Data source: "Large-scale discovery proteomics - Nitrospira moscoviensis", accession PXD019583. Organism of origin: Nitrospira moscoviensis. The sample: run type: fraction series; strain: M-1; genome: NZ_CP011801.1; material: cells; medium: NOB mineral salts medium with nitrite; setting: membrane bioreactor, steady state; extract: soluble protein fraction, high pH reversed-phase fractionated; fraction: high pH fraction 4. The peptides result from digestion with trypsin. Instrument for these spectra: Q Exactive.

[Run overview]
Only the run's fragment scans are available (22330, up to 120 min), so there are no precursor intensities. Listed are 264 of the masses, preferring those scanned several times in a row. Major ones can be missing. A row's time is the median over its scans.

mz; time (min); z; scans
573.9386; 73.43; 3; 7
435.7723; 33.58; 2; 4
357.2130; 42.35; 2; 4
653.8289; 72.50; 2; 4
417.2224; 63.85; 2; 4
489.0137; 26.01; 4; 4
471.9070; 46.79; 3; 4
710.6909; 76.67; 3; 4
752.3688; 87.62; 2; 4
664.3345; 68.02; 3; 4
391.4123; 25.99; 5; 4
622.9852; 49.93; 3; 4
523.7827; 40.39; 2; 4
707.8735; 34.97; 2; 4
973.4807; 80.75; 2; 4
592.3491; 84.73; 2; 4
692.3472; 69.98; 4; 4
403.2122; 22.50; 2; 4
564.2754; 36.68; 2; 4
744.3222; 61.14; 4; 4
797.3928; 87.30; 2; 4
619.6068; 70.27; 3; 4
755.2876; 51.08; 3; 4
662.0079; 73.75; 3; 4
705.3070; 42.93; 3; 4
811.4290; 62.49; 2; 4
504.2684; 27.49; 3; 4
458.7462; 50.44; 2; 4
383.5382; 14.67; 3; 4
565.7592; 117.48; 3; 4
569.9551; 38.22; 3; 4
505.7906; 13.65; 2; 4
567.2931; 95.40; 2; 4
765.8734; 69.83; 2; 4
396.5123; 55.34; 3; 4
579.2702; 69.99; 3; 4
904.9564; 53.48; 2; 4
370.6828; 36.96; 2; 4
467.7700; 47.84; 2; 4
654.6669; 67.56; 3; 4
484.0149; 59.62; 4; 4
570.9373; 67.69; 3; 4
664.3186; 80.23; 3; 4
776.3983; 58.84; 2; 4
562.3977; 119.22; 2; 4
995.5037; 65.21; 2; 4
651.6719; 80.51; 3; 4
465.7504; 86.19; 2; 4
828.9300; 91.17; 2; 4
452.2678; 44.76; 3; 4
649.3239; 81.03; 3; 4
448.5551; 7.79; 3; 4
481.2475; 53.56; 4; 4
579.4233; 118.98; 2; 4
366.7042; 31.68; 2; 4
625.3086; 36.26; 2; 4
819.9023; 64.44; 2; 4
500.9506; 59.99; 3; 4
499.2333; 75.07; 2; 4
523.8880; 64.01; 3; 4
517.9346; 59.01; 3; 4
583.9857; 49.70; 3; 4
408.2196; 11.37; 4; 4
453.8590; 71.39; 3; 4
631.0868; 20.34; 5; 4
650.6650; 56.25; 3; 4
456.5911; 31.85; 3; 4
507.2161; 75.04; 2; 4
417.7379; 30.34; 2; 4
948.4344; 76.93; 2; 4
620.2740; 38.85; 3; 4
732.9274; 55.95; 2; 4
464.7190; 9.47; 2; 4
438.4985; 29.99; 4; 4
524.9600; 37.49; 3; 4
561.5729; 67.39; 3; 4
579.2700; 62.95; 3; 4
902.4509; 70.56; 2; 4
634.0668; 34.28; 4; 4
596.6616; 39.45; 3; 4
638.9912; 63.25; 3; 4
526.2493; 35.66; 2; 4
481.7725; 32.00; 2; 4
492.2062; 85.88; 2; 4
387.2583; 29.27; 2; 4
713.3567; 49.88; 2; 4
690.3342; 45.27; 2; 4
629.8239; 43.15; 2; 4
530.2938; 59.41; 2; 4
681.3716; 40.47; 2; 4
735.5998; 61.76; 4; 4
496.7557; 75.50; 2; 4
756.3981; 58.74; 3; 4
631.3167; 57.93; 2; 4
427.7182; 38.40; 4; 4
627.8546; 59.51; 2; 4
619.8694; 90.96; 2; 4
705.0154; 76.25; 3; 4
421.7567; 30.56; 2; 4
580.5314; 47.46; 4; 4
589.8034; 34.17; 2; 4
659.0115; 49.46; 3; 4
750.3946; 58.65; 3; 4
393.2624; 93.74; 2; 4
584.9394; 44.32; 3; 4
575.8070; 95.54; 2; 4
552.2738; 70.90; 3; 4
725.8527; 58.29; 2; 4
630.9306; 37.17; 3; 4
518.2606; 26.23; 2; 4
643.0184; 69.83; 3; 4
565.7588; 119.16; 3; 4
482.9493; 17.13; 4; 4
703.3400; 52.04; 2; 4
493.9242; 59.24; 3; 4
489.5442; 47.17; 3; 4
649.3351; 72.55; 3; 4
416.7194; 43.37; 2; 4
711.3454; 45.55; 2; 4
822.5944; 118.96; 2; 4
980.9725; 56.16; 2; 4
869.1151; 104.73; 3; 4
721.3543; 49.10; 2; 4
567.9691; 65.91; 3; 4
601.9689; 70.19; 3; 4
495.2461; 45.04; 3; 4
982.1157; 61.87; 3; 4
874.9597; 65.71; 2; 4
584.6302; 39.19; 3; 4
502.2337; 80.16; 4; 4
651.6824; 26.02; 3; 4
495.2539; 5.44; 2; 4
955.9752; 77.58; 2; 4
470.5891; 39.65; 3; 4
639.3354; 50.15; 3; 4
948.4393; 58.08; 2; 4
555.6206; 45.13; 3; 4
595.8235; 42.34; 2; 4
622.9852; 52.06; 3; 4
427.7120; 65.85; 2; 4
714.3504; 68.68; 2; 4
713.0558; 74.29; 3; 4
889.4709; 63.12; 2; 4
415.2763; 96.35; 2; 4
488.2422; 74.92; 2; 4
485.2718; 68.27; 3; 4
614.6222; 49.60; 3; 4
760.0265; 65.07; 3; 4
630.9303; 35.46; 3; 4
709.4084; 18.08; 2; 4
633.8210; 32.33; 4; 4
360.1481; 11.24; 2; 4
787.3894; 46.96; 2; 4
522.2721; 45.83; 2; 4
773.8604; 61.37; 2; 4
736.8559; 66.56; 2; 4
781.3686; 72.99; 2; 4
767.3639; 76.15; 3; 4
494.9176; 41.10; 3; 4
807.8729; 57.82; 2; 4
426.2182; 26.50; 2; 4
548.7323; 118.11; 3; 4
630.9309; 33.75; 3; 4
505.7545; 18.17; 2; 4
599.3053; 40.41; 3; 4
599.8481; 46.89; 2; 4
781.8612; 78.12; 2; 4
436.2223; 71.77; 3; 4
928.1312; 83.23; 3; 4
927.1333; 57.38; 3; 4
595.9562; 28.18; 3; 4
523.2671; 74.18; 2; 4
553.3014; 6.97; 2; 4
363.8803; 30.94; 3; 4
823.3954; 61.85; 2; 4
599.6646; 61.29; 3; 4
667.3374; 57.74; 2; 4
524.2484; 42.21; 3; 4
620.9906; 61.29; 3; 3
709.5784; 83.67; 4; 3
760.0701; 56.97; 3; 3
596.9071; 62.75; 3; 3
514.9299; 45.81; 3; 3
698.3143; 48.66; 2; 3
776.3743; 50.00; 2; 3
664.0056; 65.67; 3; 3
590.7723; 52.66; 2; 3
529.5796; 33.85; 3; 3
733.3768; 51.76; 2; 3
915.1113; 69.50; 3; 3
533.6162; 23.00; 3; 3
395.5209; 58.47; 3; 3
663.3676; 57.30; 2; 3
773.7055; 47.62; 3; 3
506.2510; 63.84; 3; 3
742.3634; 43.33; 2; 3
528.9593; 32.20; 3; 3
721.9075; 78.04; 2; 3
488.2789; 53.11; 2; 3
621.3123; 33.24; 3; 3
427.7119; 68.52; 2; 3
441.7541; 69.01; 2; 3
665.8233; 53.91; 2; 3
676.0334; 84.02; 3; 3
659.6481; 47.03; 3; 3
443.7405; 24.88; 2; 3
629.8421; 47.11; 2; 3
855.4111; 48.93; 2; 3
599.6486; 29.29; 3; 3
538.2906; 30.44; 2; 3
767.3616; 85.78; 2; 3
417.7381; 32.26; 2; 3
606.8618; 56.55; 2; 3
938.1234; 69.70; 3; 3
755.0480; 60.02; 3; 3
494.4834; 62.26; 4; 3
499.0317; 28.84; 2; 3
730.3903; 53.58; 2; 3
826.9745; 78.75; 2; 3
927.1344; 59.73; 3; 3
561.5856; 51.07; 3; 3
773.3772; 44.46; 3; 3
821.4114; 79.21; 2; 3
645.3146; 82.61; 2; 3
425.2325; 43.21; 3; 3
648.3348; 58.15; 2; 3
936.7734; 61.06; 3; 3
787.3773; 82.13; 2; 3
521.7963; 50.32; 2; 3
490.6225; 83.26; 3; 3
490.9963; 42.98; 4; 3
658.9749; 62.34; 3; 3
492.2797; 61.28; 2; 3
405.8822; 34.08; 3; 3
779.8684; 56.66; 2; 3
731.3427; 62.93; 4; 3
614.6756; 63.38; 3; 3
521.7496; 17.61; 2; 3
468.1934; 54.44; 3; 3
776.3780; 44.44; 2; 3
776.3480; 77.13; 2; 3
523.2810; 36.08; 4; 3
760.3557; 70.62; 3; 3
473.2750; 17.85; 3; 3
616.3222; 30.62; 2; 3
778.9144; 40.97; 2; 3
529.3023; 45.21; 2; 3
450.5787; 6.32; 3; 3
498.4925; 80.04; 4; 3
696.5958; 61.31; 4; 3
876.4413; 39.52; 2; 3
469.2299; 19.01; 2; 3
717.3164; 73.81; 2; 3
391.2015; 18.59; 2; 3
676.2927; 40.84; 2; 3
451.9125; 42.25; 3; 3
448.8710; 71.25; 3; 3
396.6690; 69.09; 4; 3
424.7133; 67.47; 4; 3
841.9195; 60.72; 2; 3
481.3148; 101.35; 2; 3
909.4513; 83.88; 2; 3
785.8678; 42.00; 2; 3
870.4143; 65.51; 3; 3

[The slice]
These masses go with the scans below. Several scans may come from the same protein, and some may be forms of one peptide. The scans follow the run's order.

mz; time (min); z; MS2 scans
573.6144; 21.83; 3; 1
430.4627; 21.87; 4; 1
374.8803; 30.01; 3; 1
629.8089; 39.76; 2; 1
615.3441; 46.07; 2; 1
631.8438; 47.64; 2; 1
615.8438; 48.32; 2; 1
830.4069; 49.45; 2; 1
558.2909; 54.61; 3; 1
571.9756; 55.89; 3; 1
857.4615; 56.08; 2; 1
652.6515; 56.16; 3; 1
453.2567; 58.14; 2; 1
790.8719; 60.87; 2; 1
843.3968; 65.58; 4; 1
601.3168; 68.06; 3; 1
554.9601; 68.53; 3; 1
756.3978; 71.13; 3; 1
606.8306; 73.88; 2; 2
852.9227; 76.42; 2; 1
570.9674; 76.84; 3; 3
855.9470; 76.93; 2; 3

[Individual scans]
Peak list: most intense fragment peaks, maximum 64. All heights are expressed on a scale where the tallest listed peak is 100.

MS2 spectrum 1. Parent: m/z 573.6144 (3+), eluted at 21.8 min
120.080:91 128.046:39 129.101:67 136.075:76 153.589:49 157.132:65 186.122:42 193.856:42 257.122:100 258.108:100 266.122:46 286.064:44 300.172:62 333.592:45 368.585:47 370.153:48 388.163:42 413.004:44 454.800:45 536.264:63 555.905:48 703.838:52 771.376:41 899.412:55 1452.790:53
Best hit: LAQHQELESFSHRH
ID confidence: 0.60
Other possibilities: something unlisted 0.40
Protein: Zinc transporter ZitB (zitB, A0A0K2GFU5), if the peptide is right
Annotated peaks:
120.080 91 imm. F
128.046 39 ?
129.101 67 ?
136.075 76 ?
153.589 49 ?
157.132 65 a2
186.122 42 ?
193.856 42 ?
257.122 100 ?
258.108 100 ?
266.122 46 ?
286.064 44 ?
300.172 62 ?
333.592 45 ?
368.585 47 ?
370.153 48 ?
388.163 42 ?
413.004 44 ?
454.800 45 ?
536.264 63 y4
555.905 48 ?
703.838 52 y11++
771.376 41 ?
899.412 55 y7
1452.790 53 ?

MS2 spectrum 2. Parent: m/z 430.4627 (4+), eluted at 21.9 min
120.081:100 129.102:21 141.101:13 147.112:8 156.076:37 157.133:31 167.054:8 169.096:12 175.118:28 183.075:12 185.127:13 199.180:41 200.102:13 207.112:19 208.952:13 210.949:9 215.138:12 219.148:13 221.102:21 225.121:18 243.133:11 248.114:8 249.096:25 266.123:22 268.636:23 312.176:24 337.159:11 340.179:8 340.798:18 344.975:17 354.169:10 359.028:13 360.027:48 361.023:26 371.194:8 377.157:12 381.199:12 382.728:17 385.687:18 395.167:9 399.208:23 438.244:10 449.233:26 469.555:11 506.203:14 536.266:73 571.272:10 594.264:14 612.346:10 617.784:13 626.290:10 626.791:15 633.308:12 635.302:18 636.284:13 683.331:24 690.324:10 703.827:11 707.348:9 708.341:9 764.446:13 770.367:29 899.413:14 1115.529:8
Best hit: LAQHQELESFSHRH
ID confidence: 0.99
Protein: Zinc transporter ZitB (zitB, A0A0K2GFU5)
Annotated peaks:
120.081 100 imm. F
129.102 21 ?
141.101 13 ?
147.112 8 ?
156.076 37 y1
157.133 31 a2
167.054 8 ?
169.096 12 ?
175.118 28 ?
183.075 12 ?
185.127 13 b2
199.180 41 ?
200.102 13 int. AQ
207.112 19 ?
208.952 13 ?
210.949 9 ?
215.138 12 int. EL-CO
219.148 13 ?
221.102 21 ?
225.121 18 y3++
243.133 11 int. EL
248.114 8 ?
249.096 25 ?
266.123 22 int. QH
268.636 23 y4++
312.176 24 y2
337.159 11 int. AQH
340.179 8 ?
340.798 18 ?
344.975 17 ?
354.169 10 ?
359.028 13 ?
360.027 48 ?
361.023 26 ?
371.194 8 int. QEL
377.157 12 int. HQE-H2O
381.199 12 int. SHR
382.728 17 ?
385.687 18 y6++
395.167 9 int. HQE
399.208 23 ?
438.244 10 ?
449.233 26 y3
469.555 11 y11+++
506.203 14 ?
536.266 73 y4
571.272 10 y9++
594.264 14 ?
612.346 10 ?
617.784 13 ?
626.290 10 y10-H2O++
626.791 15 b11-H2O++
633.308 12 ?
635.302 18 y10++
636.284 13 ?
683.331 24 y5
690.324 10 b6-NH3
703.827 11 y11++
707.348 9 b6
708.341 9 ?
764.446 13 ?
770.367 29 y6
899.413 14 y7
1115.529 8 ?

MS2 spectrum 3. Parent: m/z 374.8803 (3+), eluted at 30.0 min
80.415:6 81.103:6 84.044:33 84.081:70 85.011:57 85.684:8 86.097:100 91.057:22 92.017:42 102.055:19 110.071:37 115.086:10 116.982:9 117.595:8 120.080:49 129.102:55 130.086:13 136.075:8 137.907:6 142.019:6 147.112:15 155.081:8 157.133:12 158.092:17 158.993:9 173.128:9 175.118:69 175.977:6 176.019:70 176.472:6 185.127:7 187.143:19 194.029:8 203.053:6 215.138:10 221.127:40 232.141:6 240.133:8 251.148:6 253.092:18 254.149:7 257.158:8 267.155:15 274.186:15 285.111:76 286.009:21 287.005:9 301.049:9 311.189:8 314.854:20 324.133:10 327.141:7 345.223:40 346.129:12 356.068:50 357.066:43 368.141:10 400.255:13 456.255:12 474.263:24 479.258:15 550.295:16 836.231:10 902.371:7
Best hit: LLHDAVEAVR
ID confidence: 0.99
Protein: HEAT repeat domain-containing protein (NITMOv2_0190, A0A0K2G6S4)
Annotated peaks:
80.415 6 ?
81.103 6 ?
84.044 33 imm. E-H2O
84.081 70 ?
85.011 57 ?
85.684 8 ?
86.097 100 imm. L/I
91.057 22 ?
92.017 42 ?
102.055 19 imm. E
110.071 37 imm. H
115.086 10 ?
116.982 9 ?
117.595 8 ?
120.080 49 ?
129.102 55 ?
130.086 13 ?
136.075 8 ?
137.907 6 ?
142.019 6 ?
147.112 15 ?
155.081 8 ?
157.133 12 ?
158.092 17 y1-NH3
158.993 9 ?
173.128 9 ?
175.118 69 y1
175.977 6 ?
176.019 70 ?
176.472 6 ?
185.127 7 ?
187.143 19 ?
194.029 8 ?
203.053 6 ?
215.138 10 ?
221.127 40 ?
232.141 6 ?
240.133 8 b4++
251.148 6 ?
253.092 18 ?
254.149 7 ?
257.158 8 y2-NH3
267.155 15 ?
274.186 15 y2
285.111 76 ?
286.009 21 ?
287.005 9 ?
301.049 9 ?
311.189 8 ?
314.854 20 ?
324.133 10 ?
327.141 7 ?
345.223 40 y3
346.129 12 ?
356.068 50 ?
357.066 43 ?
368.141 10 ?
400.255 13 ?
456.255 12 y4-H2O
474.263 24 y4
479.258 15 b4
550.295 16 b5
836.231 10 ?
902.371 7 ?

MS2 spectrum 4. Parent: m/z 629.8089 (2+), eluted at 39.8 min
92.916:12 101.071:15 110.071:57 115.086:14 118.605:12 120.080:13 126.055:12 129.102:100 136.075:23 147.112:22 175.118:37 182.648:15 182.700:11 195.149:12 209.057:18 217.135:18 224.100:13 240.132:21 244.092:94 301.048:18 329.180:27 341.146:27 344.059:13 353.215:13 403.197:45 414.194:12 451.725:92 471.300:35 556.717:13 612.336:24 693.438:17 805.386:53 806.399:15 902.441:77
Best hit: AGDLPPGFGSGQR
ID confidence: 0.90
Protein: Putative Efflux transporter, RND family, MFP subunit, Macrolide-specific efflux protein (macA, A0A0K2G941)
Annotated peaks:
92.916 12 ?
101.071 15 a2
110.071 57 ?
115.086 14 ?
118.605 12 ?
120.080 13 imm. F
126.055 12 ?
129.102 100 ?
136.075 23 ?
147.112 22 ?
175.118 37 y1
182.648 15 ?
182.700 11 ?
195.149 12 ?
209.057 18 ?
217.135 18 ?
224.100 13 ?
240.132 21 ?
244.092 94 b3
301.048 18 ?
329.180 27 ?
341.146 27 ?
344.059 13 ?
353.215 13 ?
403.197 45 y8++
414.194 12 ?
451.725 92 y9++
471.300 35 ?
556.717 13 ?
612.336 24 ?
693.438 17 ?
805.386 53 y8
806.399 15 ?
902.441 77 y9

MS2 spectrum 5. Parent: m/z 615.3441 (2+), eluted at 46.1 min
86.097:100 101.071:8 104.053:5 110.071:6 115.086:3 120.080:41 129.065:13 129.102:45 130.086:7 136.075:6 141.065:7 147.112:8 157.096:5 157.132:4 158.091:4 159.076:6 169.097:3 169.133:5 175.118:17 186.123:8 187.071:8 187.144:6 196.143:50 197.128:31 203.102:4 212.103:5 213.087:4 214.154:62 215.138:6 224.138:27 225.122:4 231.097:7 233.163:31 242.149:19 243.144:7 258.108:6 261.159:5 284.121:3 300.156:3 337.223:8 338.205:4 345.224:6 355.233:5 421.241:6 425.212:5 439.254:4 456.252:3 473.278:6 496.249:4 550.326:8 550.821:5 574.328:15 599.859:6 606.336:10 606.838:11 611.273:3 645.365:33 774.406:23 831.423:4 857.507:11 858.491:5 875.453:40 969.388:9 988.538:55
Best hit: QILTEATQGLR
ID confidence: 0.99
Protein: Uncharacterized protein (NITMOv2_4420, A0A0K2GIM0)
Annotated peaks:
86.097 100 imm. L/I
101.071 8 a1
104.053 5 ?
110.071 6 ?
115.086 3 ?
120.080 41 ?
129.065 13 ?
129.102 45 ?
130.086 7 ?
136.075 6 ?
141.065 7 ?
147.112 8 ?
157.096 5 ?
157.132 4 ?
158.091 4 y1-NH3
159.076 6 ?
169.097 3 ?
169.133 5 ?
175.118 17 y1
186.123 8 ?
187.071 8 ?
187.144 6 int. LT-CO
196.143 50 ?
197.128 31 int. LT-H2O
203.102 4 int. TE-CO
212.103 5 ?
213.087 4 int. TE-H2O
214.154 62 a2
215.138 6 int. LT
224.138 27 b2-H2O
225.122 4 b2-NH3
231.097 7 int. TE
233.163 31 ?
242.149 19 b2
243.144 7 ?
258.108 6 ?
261.159 5 ?
284.121 3 ?
300.156 3 ?
337.223 8 b3-H2O
338.205 4 b3-NH3
345.224 6 y3
355.233 5 b3
421.241 6 ?
425.212 5 ?
439.254 4 b4-NH3
456.252 3 y4-NH3
473.278 6 y4
496.249 4 ?
550.326 8 ?
550.821 5 ?
574.328 15 y5
599.859 6 ?
606.336 10 p-H2O++
606.838 11 p-H2O++ isotope
611.273 3 ?
645.365 33 y6
774.406 23 y7
831.423 4 ?
857.507 11 ?
858.491 5 ?
875.453 40 y8
969.388 9 ?
988.538 55 y9

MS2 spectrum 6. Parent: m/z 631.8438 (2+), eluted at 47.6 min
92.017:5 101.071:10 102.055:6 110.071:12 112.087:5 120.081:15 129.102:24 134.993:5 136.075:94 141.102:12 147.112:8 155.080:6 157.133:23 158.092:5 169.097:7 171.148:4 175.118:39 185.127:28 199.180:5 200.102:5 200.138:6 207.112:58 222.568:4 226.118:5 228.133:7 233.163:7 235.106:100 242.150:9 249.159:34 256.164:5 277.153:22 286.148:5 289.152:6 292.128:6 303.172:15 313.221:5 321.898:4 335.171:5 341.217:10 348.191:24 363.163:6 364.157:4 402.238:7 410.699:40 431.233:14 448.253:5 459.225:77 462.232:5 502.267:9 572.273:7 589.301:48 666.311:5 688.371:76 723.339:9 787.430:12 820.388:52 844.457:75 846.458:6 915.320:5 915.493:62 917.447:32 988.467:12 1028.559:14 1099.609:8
Best hit: YALAGVVSAGAQR
ID confidence: 0.99
Protein: Riboflavin biosynthesis protein (ribF, A0A0K2GC60)
Annotated peaks:
92.017 5 ?
101.071 10 imm. Q
102.055 6 ?
110.071 12 ?
112.087 5 imm. R-NH3
120.081 15 ?
129.102 24 ?
134.993 5 ?
136.075 94 imm. Y
141.102 12 ?
147.112 8 ?
155.080 6 ?
157.133 23 int. AL-CO
158.092 5 y1-NH3
169.097 7 ?
171.148 4 ?
175.118 39 y1
185.127 28 int. AL
199.180 5 ?
200.102 5 int. AQ
200.138 6 ?
207.112 58 a2
222.568 4 ?
226.118 5 ?
228.133 7 int. AGV
233.163 7 ?
235.106 100 b2
242.150 9 int. LAG
249.159 34 ?
256.164 5 int. ALA
277.153 22 ?
286.148 5 y2-NH3
289.152 6 ?
292.128 6 ?
303.172 15 y2
313.221 5 ?
321.898 4 ?
335.171 5 ?
341.217 10 int. LAGV
348.191 24 b3
363.163 6 ?
364.157 4 ?
402.238 7 ?
410.699 40 ?
431.233 14 y4
448.253 5 ?
459.225 77 ?
462.232 5 ?
502.267 9 y5
572.273 7 y6-NH3
589.301 48 y6
666.311 5 ?
688.371 76 y7
723.339 9 ?
787.430 12 y8
820.388 52 ?
844.457 75 y9
846.458 6 ?
915.320 5 ?
915.493 62 y10
917.447 32 ?
988.467 12 ?
1028.559 14 y11
1099.609 8 y12

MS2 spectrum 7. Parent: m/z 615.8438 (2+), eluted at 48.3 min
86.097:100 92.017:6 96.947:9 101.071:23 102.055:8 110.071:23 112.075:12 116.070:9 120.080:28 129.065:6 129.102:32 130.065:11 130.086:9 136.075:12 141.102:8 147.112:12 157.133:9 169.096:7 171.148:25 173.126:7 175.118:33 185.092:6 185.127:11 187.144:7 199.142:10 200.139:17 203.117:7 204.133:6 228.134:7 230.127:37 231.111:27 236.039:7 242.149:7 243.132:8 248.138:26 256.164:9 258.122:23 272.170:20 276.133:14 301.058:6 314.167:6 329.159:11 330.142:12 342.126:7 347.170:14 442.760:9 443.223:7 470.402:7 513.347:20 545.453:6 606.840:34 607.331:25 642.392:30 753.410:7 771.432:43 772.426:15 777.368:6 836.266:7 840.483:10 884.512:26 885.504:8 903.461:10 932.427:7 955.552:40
Best hit: QFALEELKRP
ID confidence: 0.99
Protein: Uncharacterized protein (NITMOv2_3355, A0A0K2GGJ7)
Annotated peaks:
86.097 100 imm. L/I
92.017 6 ?
96.947 9 ?
101.071 23 a1
102.055 8 imm. E
110.071 23 ?
112.075 12 ?
116.070 9 y1
120.080 28 imm. F
129.065 6 ?
129.102 32 ?
130.065 11 ?
130.086 9 ?
136.075 12 ?
141.102 8 ?
147.112 12 ?
157.133 9 int. AL-CO
169.096 7 ?
171.148 25 ?
173.126 7 ?
175.118 33 ?
185.092 6 ?
185.127 11 int. AL
187.144 7 ?
199.142 10 ?
200.139 17 ?
203.117 7 ?
204.133 6 ?
228.134 7 ?
230.127 37 ?
231.111 27 ?
236.039 7 ?
242.149 7 ?
243.132 8 int. LE
248.138 26 a2
256.164 9 ?
258.122 23 b2-H2O
272.170 20 y2
276.133 14 b2
301.058 6 ?
314.167 6 int. ALE
329.159 11 b3-H2O
330.142 12 b3-NH3
342.126 7 ?
347.170 14 b3
442.760 9 y7++
443.223 7 b4-NH3
470.402 7 ?
513.347 20 y4
545.453 6 ?
606.840 34 p-H2O++
607.331 25 p-NH3++
642.392 30 y5
753.410 7 ?
771.432 43 y6
772.426 15 ?
777.368 6 ?
836.266 7 ?
840.483 10 ?
884.512 26 y7
885.504 8 ?
903.461 10 ?
932.427 7 ?
955.552 40 y8

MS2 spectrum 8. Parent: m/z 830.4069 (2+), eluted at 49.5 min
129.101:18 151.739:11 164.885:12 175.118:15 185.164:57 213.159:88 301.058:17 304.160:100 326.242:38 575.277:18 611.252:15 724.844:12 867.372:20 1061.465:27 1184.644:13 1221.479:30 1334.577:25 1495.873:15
Best hit: IVILC(+57.02)GHYEGVDER
ID confidence: 0.99
Protein: tRNA (guanine-N(1)-)-methyltransferase (trmD, A0A0K2GH73)
Annotated peaks:
129.101 18 ?
151.739 11 ?
164.885 12 ?
175.118 15 y1
185.164 57 a2
213.159 88 b2
301.058 17 ?
304.160 100 y2
326.242 38 b3
575.277 18 y5
611.252 15 y10++
724.844 12 ?
867.372 20 y7
1061.465 27 y9
1184.644 13 ?
1221.479 30 y10
1334.577 25 y11
1495.873 15 ?

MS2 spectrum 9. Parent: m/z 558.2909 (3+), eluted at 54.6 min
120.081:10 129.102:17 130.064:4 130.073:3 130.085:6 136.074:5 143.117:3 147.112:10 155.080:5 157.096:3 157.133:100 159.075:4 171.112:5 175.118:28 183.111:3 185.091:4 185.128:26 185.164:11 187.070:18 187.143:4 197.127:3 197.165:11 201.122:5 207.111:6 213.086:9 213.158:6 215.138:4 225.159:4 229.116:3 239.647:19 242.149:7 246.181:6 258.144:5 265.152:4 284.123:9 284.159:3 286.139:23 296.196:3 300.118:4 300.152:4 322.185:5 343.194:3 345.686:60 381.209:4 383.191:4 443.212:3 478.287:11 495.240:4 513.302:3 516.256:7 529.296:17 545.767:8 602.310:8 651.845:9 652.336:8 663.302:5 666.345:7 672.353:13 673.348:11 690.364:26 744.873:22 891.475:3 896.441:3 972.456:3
Best hit: AIGEVLTSPDPDFRR
ID confidence: 0.99
Protein: HEAT repeat domain-containing protein (NITMOv2_0190, A0A0K2G6S4)
Annotated peaks:
120.081 10 imm. F
129.102 17 ?
130.064 4 ?
130.073 3 ?
130.085 6 ?
136.074 5 ?
143.117 3 int. IG-CO
147.112 10 ?
155.080 5 ?
157.096 3 int. SP-CO
157.133 100 a2
159.075 4 int. GE-CO
171.112 5 int. IG
175.118 28 y1
183.111 3 ?
185.091 4 int. SP
185.128 26 b2
185.164 11 int. VL-CO
187.070 18 int. GE
187.143 4 int. LT-CO
197.127 3 int. LT-H2O
197.165 11 ?
201.122 5 int. EV-CO
207.111 6 ?
213.086 9 int. PD
213.158 6 int. VL
215.138 4 int. LT
225.159 4 ?
229.116 3 int. EV
239.647 19 y3++
242.149 7 b3
246.181 6 ?
258.144 5 ?
265.152 4 ?
284.123 9 ?
284.159 3 ?
286.139 23 int. GEV
296.196 3 ?
300.118 4 int. SPD
300.152 4 int. IGE
322.185 5 ?
343.194 3 ?
345.686 60 y5++
381.209 4 ?
383.191 4 ?
443.212 3 y7-NH3++
478.287 11 y3
495.240 4 y8++
513.302 3 ?
516.256 7 int. PDFR
529.296 17 ?
545.767 8 y9++
602.310 8 y10++
651.845 9 y11++
652.336 8 ?
663.302 5 ?
666.345 7 ?
672.353 13 y5-H2O
673.348 11 ?
690.364 26 y5
744.873 22 y13++
891.475 3 ?
896.441 3 ?
972.456 3 y8-NH3

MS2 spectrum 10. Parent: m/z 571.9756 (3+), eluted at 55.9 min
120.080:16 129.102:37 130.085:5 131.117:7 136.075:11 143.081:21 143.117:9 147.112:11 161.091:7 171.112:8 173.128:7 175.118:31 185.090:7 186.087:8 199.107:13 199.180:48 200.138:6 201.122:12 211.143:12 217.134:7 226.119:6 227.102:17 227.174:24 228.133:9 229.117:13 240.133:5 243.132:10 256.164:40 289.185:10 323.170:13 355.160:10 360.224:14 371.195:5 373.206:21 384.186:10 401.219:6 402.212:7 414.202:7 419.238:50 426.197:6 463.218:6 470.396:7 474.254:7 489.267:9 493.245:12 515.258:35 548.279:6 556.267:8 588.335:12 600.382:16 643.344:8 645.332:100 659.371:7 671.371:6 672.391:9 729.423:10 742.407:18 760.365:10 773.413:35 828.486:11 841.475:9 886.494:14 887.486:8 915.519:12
Best hit: VKAGDTVAVIDPEPFR
ID confidence: 0.99
Protein: Putative Efflux transporter, RND family, MFP subunit, Macrolide-specific efflux protein (macA, A0A0K2G941)
Annotated peaks:
120.080 16 imm. F
129.102 37 ?
130.085 5 ?
131.117 7 ?
136.075 11 ?
143.081 21 ?
143.117 9 ?
147.112 11 ?
161.091 7 ?
171.112 8 ?
173.128 7 ?
175.118 31 y1
185.090 7 ?
186.087 8 ?
199.107 13 ?
199.180 48 ?
200.138 6 ?
201.122 12 ?
211.143 12 b2-NH3
217.134 7 ?
226.119 6 ?
227.102 17 ?
227.174 24 ?
228.133 9 ?
229.117 13 ?
240.133 5 ?
243.132 10 ?
256.164 40 ?
289.185 10 ?
323.170 13 y5++
355.160 10 ?
360.224 14 ?
371.195 5 ?
373.206 21 ?
384.186 10 ?
401.219 6 ?
402.212 7 y3-NH3
414.202 7 ?
419.238 50 y3
426.197 6 ?
463.218 6 ?
470.396 7 ?
474.254 7 ?
489.267 9 ?
493.245 12 ?
515.258 35 ?
548.279 6 y4
556.267 8 ?
588.335 12 ?
600.382 16 ?
643.344 8 ?
645.332 100 y5
659.371 7 ?
671.371 6 b7
672.391 9 ?
729.423 10 ?
742.407 18 b8
760.365 10 y6
773.413 35 ?
828.486 11 ?
841.475 9 b9
886.494 14 ?
887.486 8 ?
915.519 12 ?

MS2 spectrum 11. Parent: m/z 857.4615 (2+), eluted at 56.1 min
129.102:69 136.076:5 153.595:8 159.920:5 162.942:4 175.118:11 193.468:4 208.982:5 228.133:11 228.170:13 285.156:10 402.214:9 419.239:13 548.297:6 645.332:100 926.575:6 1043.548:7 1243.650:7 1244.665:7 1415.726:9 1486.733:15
The same neutral mass as scan 10, at another charge and at about the same time. Shared peaks include scan 10's y1, y3 and y5.
Best hit: VKAGDTVAVIDPEPFR
ID confidence: 0.90
Protein: Putative Efflux transporter, RND family, MFP subunit, Macrolide-specific efflux protein (macA, A0A0K2G941)
Annotated peaks:
129.102 69 ?
136.076 5 ?
153.595 8 ?
159.920 5 ?
162.942 4 ?
175.118 11 y1
193.468 4 ?
208.982 5 ?
228.133 11 ?
228.170 13 b2
285.156 10 ?
402.214 9 y3-NH3
419.239 13 y3
548.297 6 ?
645.332 100 y5
926.575 6 ?
1043.548 7 y9
1243.650 7 ?
1244.665 7 ?
1415.726 9 ?
1486.733 15 ?

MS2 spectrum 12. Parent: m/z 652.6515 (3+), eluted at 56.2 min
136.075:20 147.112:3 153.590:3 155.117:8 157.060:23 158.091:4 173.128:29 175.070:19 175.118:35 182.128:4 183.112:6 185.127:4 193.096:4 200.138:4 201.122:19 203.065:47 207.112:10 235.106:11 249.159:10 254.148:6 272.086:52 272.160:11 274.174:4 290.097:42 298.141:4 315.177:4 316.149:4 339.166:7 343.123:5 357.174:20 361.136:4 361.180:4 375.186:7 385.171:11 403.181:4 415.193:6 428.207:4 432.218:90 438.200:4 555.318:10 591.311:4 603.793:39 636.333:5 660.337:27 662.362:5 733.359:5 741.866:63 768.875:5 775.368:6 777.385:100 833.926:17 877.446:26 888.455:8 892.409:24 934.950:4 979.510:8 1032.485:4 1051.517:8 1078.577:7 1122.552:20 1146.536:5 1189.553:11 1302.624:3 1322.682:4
Best hit: SDSIAYIGTRPTFDAGER
ID confidence: 0.99
Protein: Riboflavin biosynthesis protein (ribF, A0A0K2GC60)
Annotated peaks:
136.075 20 imm. Y
147.112 3 ?
153.590 3 ?
155.117 8 ?
157.060 23 ?
158.091 4 y1-NH3
173.128 29 int. SI-CO
175.070 19 a2
175.118 35 y1
182.128 4 ?
183.112 6 int. SI-H2O
185.127 4 int. IA
193.096 4 ?
200.138 4 ?
201.122 19 int. SI
203.065 47 b2
207.112 10 int. AY-CO
235.106 11 int. AY
249.159 10 ?
254.148 6 int. SIA-H2O
272.086 52 b3-H2O
272.160 11 int. SIA
274.174 4 ?
290.097 42 b3
298.141 4 int. DSI-H2O
315.177 4 int. GTR
316.149 4 int. DSI
339.166 7 ?
343.123 5 ?
357.174 20 ?
361.136 4 ?
361.180 4 y3
375.186 7 a4
385.171 11 b4-H2O
403.181 4 b4
415.193 6 y4-NH3
428.207 4 ?
432.218 90 y4
438.200 4 y8-NH3++
555.318 10 ?
591.311 4 ?
603.793 39 y11++
636.333 5 ?
660.337 27 y12++
662.362 5 ?
733.359 5 y13-NH3++
741.866 63 y13++
768.875 5 y14-NH3++
775.368 6 ?
777.385 100 y14++
833.926 17 y15++
877.446 26 y16++
888.455 8 ?
892.409 24 y8
934.950 4 y17++
979.510 8 ?
1032.485 4 ?
1051.517 8 ?
1078.577 7 ?
1122.552 20 ?
1146.536 5 ?
1189.553 11 y11-NH3
1302.624 3 ?
1322.682 4 ?

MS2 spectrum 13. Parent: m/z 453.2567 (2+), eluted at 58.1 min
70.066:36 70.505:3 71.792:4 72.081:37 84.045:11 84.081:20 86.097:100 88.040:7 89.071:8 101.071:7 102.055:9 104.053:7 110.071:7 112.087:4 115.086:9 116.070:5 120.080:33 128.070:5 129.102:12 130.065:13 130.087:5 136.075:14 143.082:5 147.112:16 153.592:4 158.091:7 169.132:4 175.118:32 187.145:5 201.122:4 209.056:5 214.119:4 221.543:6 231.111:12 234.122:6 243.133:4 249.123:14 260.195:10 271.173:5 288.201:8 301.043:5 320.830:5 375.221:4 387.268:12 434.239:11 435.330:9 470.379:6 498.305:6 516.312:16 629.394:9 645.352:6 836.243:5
Best hit: EFLEVLR
ID confidence: 0.99
Protein: Uncharacterized protein (NITMOv2_0555, A0A0K2G7P9)
Annotated peaks:
70.066 36 ?
70.505 3 ?
71.792 4 ?
72.081 37 imm. V
84.045 11 imm. E-H2O
84.081 20 ?
86.097 100 imm. L/I
88.040 7 ?
89.071 8 ?
101.071 7 ?
102.055 9 a1
104.053 7 ?
110.071 7 ?
112.087 4 imm. R-NH3
115.086 9 ?
116.070 5 ?
120.080 33 imm. F
128.070 5 ?
129.102 12 ?
130.065 13 ?
130.087 5 ?
136.075 14 ?
143.082 5 ?
147.112 16 ?
153.592 4 ?
158.091 7 y1-NH3
169.132 4 ?
175.118 32 y1
187.145 5 ?
201.122 4 ?
209.056 5 ?
214.119 4 ?
221.543 6 ?
231.111 12 ?
234.122 6 ?
243.133 4 int. LE
249.123 14 a2
260.195 10 ?
271.173 5 y2-NH3
288.201 8 y2
301.043 5 ?
320.830 5 ?
375.221 4 ?
387.268 12 y3
434.239 11 ?
435.330 9 ?
470.379 6 ?
498.305 6 y4-H2O
516.312 16 y4
629.394 9 y5
645.352 6 ?
836.243 5 ?

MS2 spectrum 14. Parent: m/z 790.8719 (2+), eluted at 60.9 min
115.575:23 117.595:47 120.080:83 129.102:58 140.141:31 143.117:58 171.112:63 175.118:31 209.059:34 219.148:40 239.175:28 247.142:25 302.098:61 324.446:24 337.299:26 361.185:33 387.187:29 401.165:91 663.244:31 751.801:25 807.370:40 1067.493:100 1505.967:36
Best hit: VADDIPYGGGAGMVMK
ID confidence: 0.90
Protein: tRNA (guanine-N(1)-)-methyltransferase (trmD, A0A0K2GH73)
Annotated peaks:
115.575 23 ?
117.595 47 ?
120.080 83 ?
129.102 58 y1-H2O
140.141 31 ?
143.117 58 a2
171.112 63 b2
175.118 31 ?
209.059 34 ?
219.148 40 ?
239.175 28 ?
247.142 25 ?
302.098 61 int. ADD
324.446 24 ?
337.299 26 ?
361.185 33 ?
387.187 29 ?
401.165 91 b4
663.244 31 ?
751.801 25 ?
807.370 40 y9
1067.493 100 y11
1505.967 36 ?

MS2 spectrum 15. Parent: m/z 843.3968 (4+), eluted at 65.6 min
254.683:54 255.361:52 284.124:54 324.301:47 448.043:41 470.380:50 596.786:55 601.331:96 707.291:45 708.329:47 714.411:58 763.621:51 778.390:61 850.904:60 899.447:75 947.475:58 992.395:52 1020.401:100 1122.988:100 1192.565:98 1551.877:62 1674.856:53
Best hit: ESDC(+57.02)RTEAAPADGVLPEHFYATTHLPTEVR via the M+1 peak
ID confidence: 0.60
Other possibilities: something unlisted 0.40
Protein: ornithine cyclodeaminase (NITMOv2_0476, A0A0K2G8K6), if the peptide is right
Annotated peaks:
254.683 54 ?
255.361 52 ?
284.124 54 int. PAD
324.301 47 ?
448.043 41 ?
470.380 50 ?
596.786 55 ?
601.331 96 y5
707.291 45 ?
708.329 47 ?
714.411 58 y6
763.621 51 ?
778.390 61 ?
850.904 60 ?
899.447 75 y15++
947.475 58 y16-NH3++
992.395 52 ?
1020.401 100 b9
1122.988 100 ?
1192.565 98 ?
1551.877 62 ?
1674.856 53 ?

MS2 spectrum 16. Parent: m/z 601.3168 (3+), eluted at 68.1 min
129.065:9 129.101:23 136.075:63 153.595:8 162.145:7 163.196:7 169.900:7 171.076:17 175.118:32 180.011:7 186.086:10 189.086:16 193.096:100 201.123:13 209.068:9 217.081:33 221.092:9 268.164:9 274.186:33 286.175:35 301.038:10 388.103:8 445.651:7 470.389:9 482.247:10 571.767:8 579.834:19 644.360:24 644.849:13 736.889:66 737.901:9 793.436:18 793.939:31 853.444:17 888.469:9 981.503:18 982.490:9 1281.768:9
Best hit: TDLGQEIQGVSTELRR
ID confidence: 0.90
Protein: Uncharacterized protein (NITMOv2_4420, A0A0K2GIM0)
Annotated peaks:
129.065 9 ?
129.101 23 ?
136.075 63 ?
153.595 8 ?
162.145 7 ?
163.196 7 ?
169.900 7 ?
171.076 17 ?
175.118 32 y1
180.011 7 ?
186.086 10 ?
189.086 16 a2
193.096 100 ?
201.123 13 ?
209.068 9 ?
217.081 33 b2
221.092 9 ?
268.164 9 ?
274.186 33 ?
286.175 35 ?
301.038 10 ?
388.103 8 ?
445.651 7 ?
470.389 9 ?
482.247 10 ?
571.767 8 ?
579.834 19 y10++
644.360 24 y11++
644.849 13 ?
736.889 66 y13++
737.901 9 ?
793.436 18 y14++
793.939 31 y14++ isotope
853.444 17 ?
888.469 9 ?
981.503 18 ?
982.490 9 ?
1281.768 9 ?

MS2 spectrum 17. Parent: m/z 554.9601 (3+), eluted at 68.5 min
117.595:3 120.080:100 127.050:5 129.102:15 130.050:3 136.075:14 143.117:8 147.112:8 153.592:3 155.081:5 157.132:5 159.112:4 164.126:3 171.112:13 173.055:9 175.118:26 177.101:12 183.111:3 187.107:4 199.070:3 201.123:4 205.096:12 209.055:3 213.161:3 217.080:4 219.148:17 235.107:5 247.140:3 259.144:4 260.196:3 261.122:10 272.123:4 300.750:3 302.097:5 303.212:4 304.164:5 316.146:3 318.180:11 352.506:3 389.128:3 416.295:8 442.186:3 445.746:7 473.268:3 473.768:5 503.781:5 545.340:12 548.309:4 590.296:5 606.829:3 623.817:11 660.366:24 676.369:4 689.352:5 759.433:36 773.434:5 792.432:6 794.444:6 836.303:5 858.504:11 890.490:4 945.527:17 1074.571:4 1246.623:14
Best hit: LGFVGDESVVDELKR
ID confidence: 0.99
Protein: HEAT repeat domain-containing protein (NITMOv2_0190, A0A0K2G6S4)
Annotated peaks:
117.595 3 ?
120.080 100 imm. F
127.050 5 ?
129.102 15 ?
130.050 3 ?
136.075 14 ?
143.117 8 a2
147.112 8 ?
153.592 3 ?
155.081 5 ?
157.132 5 ?
159.112 4 int. SV-CO
164.126 3 ?
171.112 13 b2
173.055 9 int. GD
175.118 26 y1
177.101 12 int. GF-CO
183.111 3 ?
187.107 4 int. SV
199.070 3 int. ES-H2O
201.123 4 ?
205.096 12 int. GF
209.055 3 ?
213.161 3 ?
217.080 4 int. ES
219.148 17 ?
235.107 5 ?
247.140 3 ?
259.144 4 ?
260.196 3 ?
261.122 10 ?
272.123 4 int. VGD
300.750 3 ?
302.097 5 int. GDE
303.212 4 y2
304.164 5 int. GFV
316.146 3 ?
318.180 11 b3
352.506 3 ?
389.128 3 int. GDES
416.295 8 y3
442.186 3 ?
445.746 7 ?
473.268 3 y8++
473.768 5 ?
503.781 5 ?
545.340 12 y4
548.309 4 ?
590.296 5 ?
606.829 3 ?
623.817 11 y11++
660.366 24 y5
676.369 4 ?
689.352 5 ?
759.433 36 y6
773.434 5 ?
792.432 6 ?
794.444 6 ?
836.303 5 ?
858.504 11 y7
890.490 4 ?
945.527 17 y8
1074.571 4 y9
1246.623 14 y11

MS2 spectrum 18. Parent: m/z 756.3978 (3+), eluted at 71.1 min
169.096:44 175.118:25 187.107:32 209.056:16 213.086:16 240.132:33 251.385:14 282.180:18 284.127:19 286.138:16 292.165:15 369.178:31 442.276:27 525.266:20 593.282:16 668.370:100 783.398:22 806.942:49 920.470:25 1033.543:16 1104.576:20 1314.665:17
Best hit: IGDPAAEPALVQALHDPEPAVR via the M+1 peak
ID confidence: 0.90
Protein: HEAT repeat domain-containing protein (NITMOv2_0190, A0A0K2G6S4)
Annotated peaks:
169.096 44 int. PA
175.118 25 y1
187.107 32 ?
209.056 16 ?
213.086 16 int. DP
240.132 33 int. PAA
251.385 14 ?
282.180 18 int. PAL
284.127 19 ?
286.138 16 b3
292.165 15 ?
369.178 31 int. PAAE
442.276 27 y4
525.266 20 b6
593.282 16 ?
668.370 100 y6
783.398 22 y7
806.942 49 y15++
920.470 25 ?
1033.543 16 y9
1104.576 20 y10
1314.665 17 y12-NH3

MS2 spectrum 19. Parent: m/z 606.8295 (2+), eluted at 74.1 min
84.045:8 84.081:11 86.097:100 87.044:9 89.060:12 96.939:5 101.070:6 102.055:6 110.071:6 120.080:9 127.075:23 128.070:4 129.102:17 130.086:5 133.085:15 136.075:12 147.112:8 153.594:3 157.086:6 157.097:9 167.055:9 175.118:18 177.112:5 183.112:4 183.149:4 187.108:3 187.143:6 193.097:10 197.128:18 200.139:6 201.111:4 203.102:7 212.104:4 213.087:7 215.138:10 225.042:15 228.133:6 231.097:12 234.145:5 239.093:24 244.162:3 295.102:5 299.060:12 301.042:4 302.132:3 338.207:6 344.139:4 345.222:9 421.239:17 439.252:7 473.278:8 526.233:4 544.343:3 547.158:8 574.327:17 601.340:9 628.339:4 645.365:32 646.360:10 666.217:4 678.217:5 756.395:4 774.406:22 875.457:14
Relative to scan 5, this peptide measures about 17.03 Da lighter. Shared peaks include that scan's y1, y3, y4, y5, y6, y7 and y8. Moved by the same mass: scan 5's b3 to 338.21.
Best hit: (-17.03)-QILTEATQGLR
ID confidence: 0.99
Protein: Uncharacterized protein (NITMOv2_4420, A0A0K2GIM0)
Annotated peaks:
84.045 8 a1
84.081 11 ?
86.097 100 imm. L/I
87.044 9 ?
89.060 12 ?
96.939 5 ?
101.070 6 imm. Q
102.055 6 imm. E
110.071 6 ?
120.080 9 ?
127.075 23 ?
128.070 4 ?
129.102 17 ?
130.086 5 ?
133.085 15 ?
136.075 12 ?
147.112 8 ?
153.594 3 ?
157.086 6 ?
157.097 9 ?
167.055 9 ?
175.118 18 y1
177.112 5 ?
183.112 4 ?
183.149 4 ?
187.108 3 ?
187.143 6 int. LT-CO
193.097 10 ?
197.128 18 a2
200.139 6 ?
201.111 4 ?
203.102 7 int. TE-CO
212.104 4 ?
213.087 7 int. TE-H2O
215.138 10 int. LT
225.042 15 ?
228.133 6 ?
231.097 12 int. TE
234.145 5 ?
239.093 24 ?
244.162 3 ?
295.102 5 ?
299.060 12 ?
301.042 4 ?
302.132 3 int. TEA
338.207 6 b3
344.139 4 ?
345.222 9 y3
421.239 17 b4-H2O
439.252 7 b4
473.278 8 y4
526.233 4 ?
544.343 3 ?
547.158 8 ?
574.327 17 y5
601.340 9 ?
628.339 4 y6-NH3
645.365 32 y6
646.360 10 ?
666.217 4 ?
678.217 5 ?
756.395 4 y7-H2O
774.406 22 y7
875.457 14 y8

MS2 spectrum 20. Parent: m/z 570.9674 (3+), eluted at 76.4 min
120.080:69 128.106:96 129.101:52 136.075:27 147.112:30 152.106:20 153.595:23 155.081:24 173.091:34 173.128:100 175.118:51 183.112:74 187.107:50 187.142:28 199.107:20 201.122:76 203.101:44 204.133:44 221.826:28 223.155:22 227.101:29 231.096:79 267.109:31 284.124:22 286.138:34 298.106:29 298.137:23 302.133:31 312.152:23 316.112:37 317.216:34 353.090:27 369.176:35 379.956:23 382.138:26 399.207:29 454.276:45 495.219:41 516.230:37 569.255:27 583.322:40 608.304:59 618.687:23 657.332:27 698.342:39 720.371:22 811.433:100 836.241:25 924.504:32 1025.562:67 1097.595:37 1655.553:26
Best hit: VTEADVATILDEHIGK
ID confidence: 0.99
Protein: 2Fe-2S Ferredoxin (NITMOv2_1739, A0A0K2GBB0)
Annotated peaks:
120.080 69 ?
128.106 96 ?
129.101 52 y1-H2O
136.075 27 ?
147.112 30 y1
152.106 20 ?
153.595 23 ?
155.081 24 ?
173.091 34 ?
173.128 100 a2
175.118 51 ?
183.112 74 b2-H2O
187.107 50 y2-NH3
187.142 28 ?
199.107 20 ?
201.122 76 b2
203.101 44 ?
204.133 44 y2
221.826 28 ?
223.155 22 ?
227.101 29 ?
231.096 79 ?
267.109 31 ?
284.124 22 int. TEA-H2O
286.138 34 int. ADV
298.106 29 ?
298.137 23 ?
302.133 31 int. TEA
312.152 23 b3-H2O
316.112 37 int. EAD
317.216 34 y3
353.090 27 ?
369.176 35 ?
379.956 23 ?
382.138 26 ?
399.207 29 ?
454.276 45 y4
495.219 41 int. LDEH
516.230 37 b5
569.255 27 ?
583.322 40 y5
608.304 59 ?
618.687 23 ?
657.332 27 ?
698.342 39 y6
720.371 22 ?
811.433 100 y7
836.241 25 ?
924.504 32 y8
1025.562 67 y9
1097.595 37 ?
1655.553 26 ?

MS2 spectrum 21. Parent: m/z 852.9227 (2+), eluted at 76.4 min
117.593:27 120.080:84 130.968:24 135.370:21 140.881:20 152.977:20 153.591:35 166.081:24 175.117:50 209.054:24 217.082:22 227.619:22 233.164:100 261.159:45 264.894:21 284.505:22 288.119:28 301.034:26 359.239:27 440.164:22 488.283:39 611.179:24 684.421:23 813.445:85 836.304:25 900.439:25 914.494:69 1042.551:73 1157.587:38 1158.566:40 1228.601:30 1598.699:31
Best hit: LFTDADGATPIDELAR
ID confidence: 0.99
Protein: dolichyl-phosphate beta-glucosyltransferase (NITMOv2_3681, A0A0K2GGI2)
Annotated peaks:
117.593 27 ?
120.080 84 imm. F
130.968 24 ?
135.370 21 ?
140.881 20 ?
152.977 20 ?
153.591 35 ?
166.081 24 ?
175.117 50 y1
209.054 24 ?
217.082 22 int. TD
227.619 22 ?
233.164 100 a2
261.159 45 b2
264.894 21 ?
284.505 22 ?
288.119 28 int. TDA
301.034 26 ?
359.239 27 y3
440.164 22 ?
488.283 39 y4
611.179 24 ?
684.421 23 ?
813.445 85 y7
836.304 25 ?
900.439 25 ?
914.494 69 y8
1042.551 73 y10
1157.587 38 y11
1158.566 40 ?
1228.601 30 y12
1598.699 31 ?

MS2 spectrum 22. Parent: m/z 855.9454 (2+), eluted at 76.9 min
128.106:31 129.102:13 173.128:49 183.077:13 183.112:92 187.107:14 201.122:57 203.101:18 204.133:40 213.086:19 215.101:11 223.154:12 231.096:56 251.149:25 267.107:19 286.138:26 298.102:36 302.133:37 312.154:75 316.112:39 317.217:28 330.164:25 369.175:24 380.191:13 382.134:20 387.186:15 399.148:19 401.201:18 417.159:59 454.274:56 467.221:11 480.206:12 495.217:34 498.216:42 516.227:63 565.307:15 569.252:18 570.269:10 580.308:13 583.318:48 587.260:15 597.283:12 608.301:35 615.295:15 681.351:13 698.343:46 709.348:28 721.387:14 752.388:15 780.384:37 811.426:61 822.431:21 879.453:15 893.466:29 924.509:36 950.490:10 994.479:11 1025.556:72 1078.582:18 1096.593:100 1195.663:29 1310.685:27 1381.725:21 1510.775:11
Same neutral mass as scan 20, in a different charge state. Shared peaks include scan 20's y2, y3, y4, y5, y6, y7, y8 and y9.
Best hit: VTEADVATILDEHIGK
ID confidence: 0.99
Protein: 2Fe-2S Ferredoxin (NITMOv2_1739, A0A0K2GBB0)
Annotated peaks:
128.106 31 ?
129.102 13 y1-H2O
173.128 49 a2
183.077 13 ?
183.112 92 b2-H2O
187.107 14 y2-NH3
201.122 57 b2
203.101 18 int. TE-CO
204.133 40 y2
213.086 19 int. TE-H2O
215.101 11 int. DV
223.154 12 int. HI-CO
231.096 56 int. TE
251.149 25 int. HI
267.107 19 int. EH
286.138 26 int. ADV
298.102 36 int. EAD-H2O
302.133 37 int. TEA
312.154 75 b3-H2O
316.112 39 int. EAD
317.217 28 y3
330.164 25 b3
369.175 24 ?
380.191 13 int. EHI
382.134 20 int. DEH
387.186 15 int. DVAT
399.148 19 ?
401.201 18 b4
417.159 59 int. TEAD
454.274 56 y4
467.221 11 ?
480.206 12 ?
495.217 34 int. LDEH
498.216 42 b5-H2O
516.227 63 b5
565.307 15 y5-H2O
569.252 18 ?
570.269 10 ?
580.308 13 ?
583.318 48 y5
587.260 15 ?
597.283 12 b6-H2O
608.301 35 ?
615.295 15 b6
681.351 13 ?
698.343 46 y6
709.348 28 ?
721.387 14 ?
752.388 15 ?
780.384 37 ?
811.426 61 y7
822.431 21 ?
879.453 15 ?
893.466 29 ?
924.509 36 y8
950.490 10 ?
994.479 11 ?
1025.556 72 y9
1078.582 18 y10-H2O
1096.593 100 y10
1195.663 29 y11
1310.685 27 y12
1381.725 21 y13
1510.775 11 y14

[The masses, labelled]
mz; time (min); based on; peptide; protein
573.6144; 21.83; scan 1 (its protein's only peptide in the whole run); LAQHQELESFSHRH (uncertain); zitB, if the peptide is right (rests on one peptide)
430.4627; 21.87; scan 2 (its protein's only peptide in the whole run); LAQHQELESFSHRH; zitB (rests on one peptide)
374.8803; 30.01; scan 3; LLHDAVEAVR; HEAT repeat domain-containing protein (A0A0K2G6S4)
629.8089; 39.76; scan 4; AGDLPPGFGSGQR; macA
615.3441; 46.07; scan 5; QILTEATQGLR; Uncharacterized protein (A0A0K2GIM0)
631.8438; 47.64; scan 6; YALAGVVSAGAQR; ribF
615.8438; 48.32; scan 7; QFALEELKRP; Uncharacterized protein (A0A0K2GGJ7)
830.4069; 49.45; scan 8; IVILC(+57.02)GHYEGVDER; trmD
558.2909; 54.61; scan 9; AIGEVLTSPDPDFRR; HEAT repeat domain-containing protein (A0A0K2G6S4)
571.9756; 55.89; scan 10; VKAGDTVAVIDPEPFR; macA
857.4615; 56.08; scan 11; VKAGDTVAVIDPEPFR; macA
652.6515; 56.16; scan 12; SDSIAYIGTRPTFDAGER; ribF
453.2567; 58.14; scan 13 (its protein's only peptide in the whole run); EFLEVLR; Uncharacterized protein (A0A0K2G7P9) (rests on one peptide)
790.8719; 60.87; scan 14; VADDIPYGGGAGMVMK; trmD
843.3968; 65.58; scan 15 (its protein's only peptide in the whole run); ESDC(+57.02)RTEAAPADGVLPEHFYATTHLPTEVR via the M+1 peak (uncertain); ornithine cyclodeaminase (A0A0K2G8K6), if the peptide is right (rests on one peptide)
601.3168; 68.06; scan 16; TDLGQEIQGVSTELRR; Uncharacterized protein (A0A0K2GIM0)
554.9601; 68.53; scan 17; LGFVGDESVVDELKR; HEAT repeat domain-containing protein (A0A0K2G6S4)
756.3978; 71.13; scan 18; IGDPAAEPALVQALHDPEPAVR via the M+1 peak; HEAT repeat domain-containing protein (A0A0K2G6S4)
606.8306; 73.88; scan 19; (-17.03)-QILTEATQGLR; Uncharacterized protein (A0A0K2GIM0)
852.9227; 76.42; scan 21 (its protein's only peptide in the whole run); LFTDADGATPIDELAR; dolichyl-phosphate beta-glucosyltransferase (A0A0K2GGI2) (rests on one peptide)
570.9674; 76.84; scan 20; VTEADVATILDEHIGK; 2Fe-2S Ferredoxin (A0A0K2GBB0)
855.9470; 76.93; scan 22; VTEADVATILDEHIGK; 2Fe-2S Ferredoxin (A0A0K2GBB0)

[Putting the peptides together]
- Scans 3, 9, 17 and 18: 4 peptides of HEAT repeat domain-containing protein (NITMOv2_0190, A0A0K2G6S4). These scans cover residues 57-78, 130-144, 199-208 and 215-229 of its 275 residues.
- Scans 4, 10 and 11: 2 peptides of Putative Efflux transporter, RND family, MFP subunit, Macrolide-specific efflux protein (macA, A0A0K2G941). These scans cover residues 80-95 and 396-408 of its 415 residues.
- Scans 5, 16 and 19: 2 peptides of Uncharacterized protein (NITMOv2_4420, A0A0K2GIM0). These scans cover residues 11-21 and 161-176 of its 250 residues.
- Scans 6 and 12: 2 peptides of Riboflavin biosynthesis protein (ribF, A0A0K2GC60). These scans cover residues 187-199 and 235-252 of its 315 residues.
- Scans 8 and 14: 2 peptides of tRNA (guanine-N(1)-)-methyltransferase (trmD, A0A0K2GH73). These scans cover residues 49-64 and 113-126 of its 261 residues.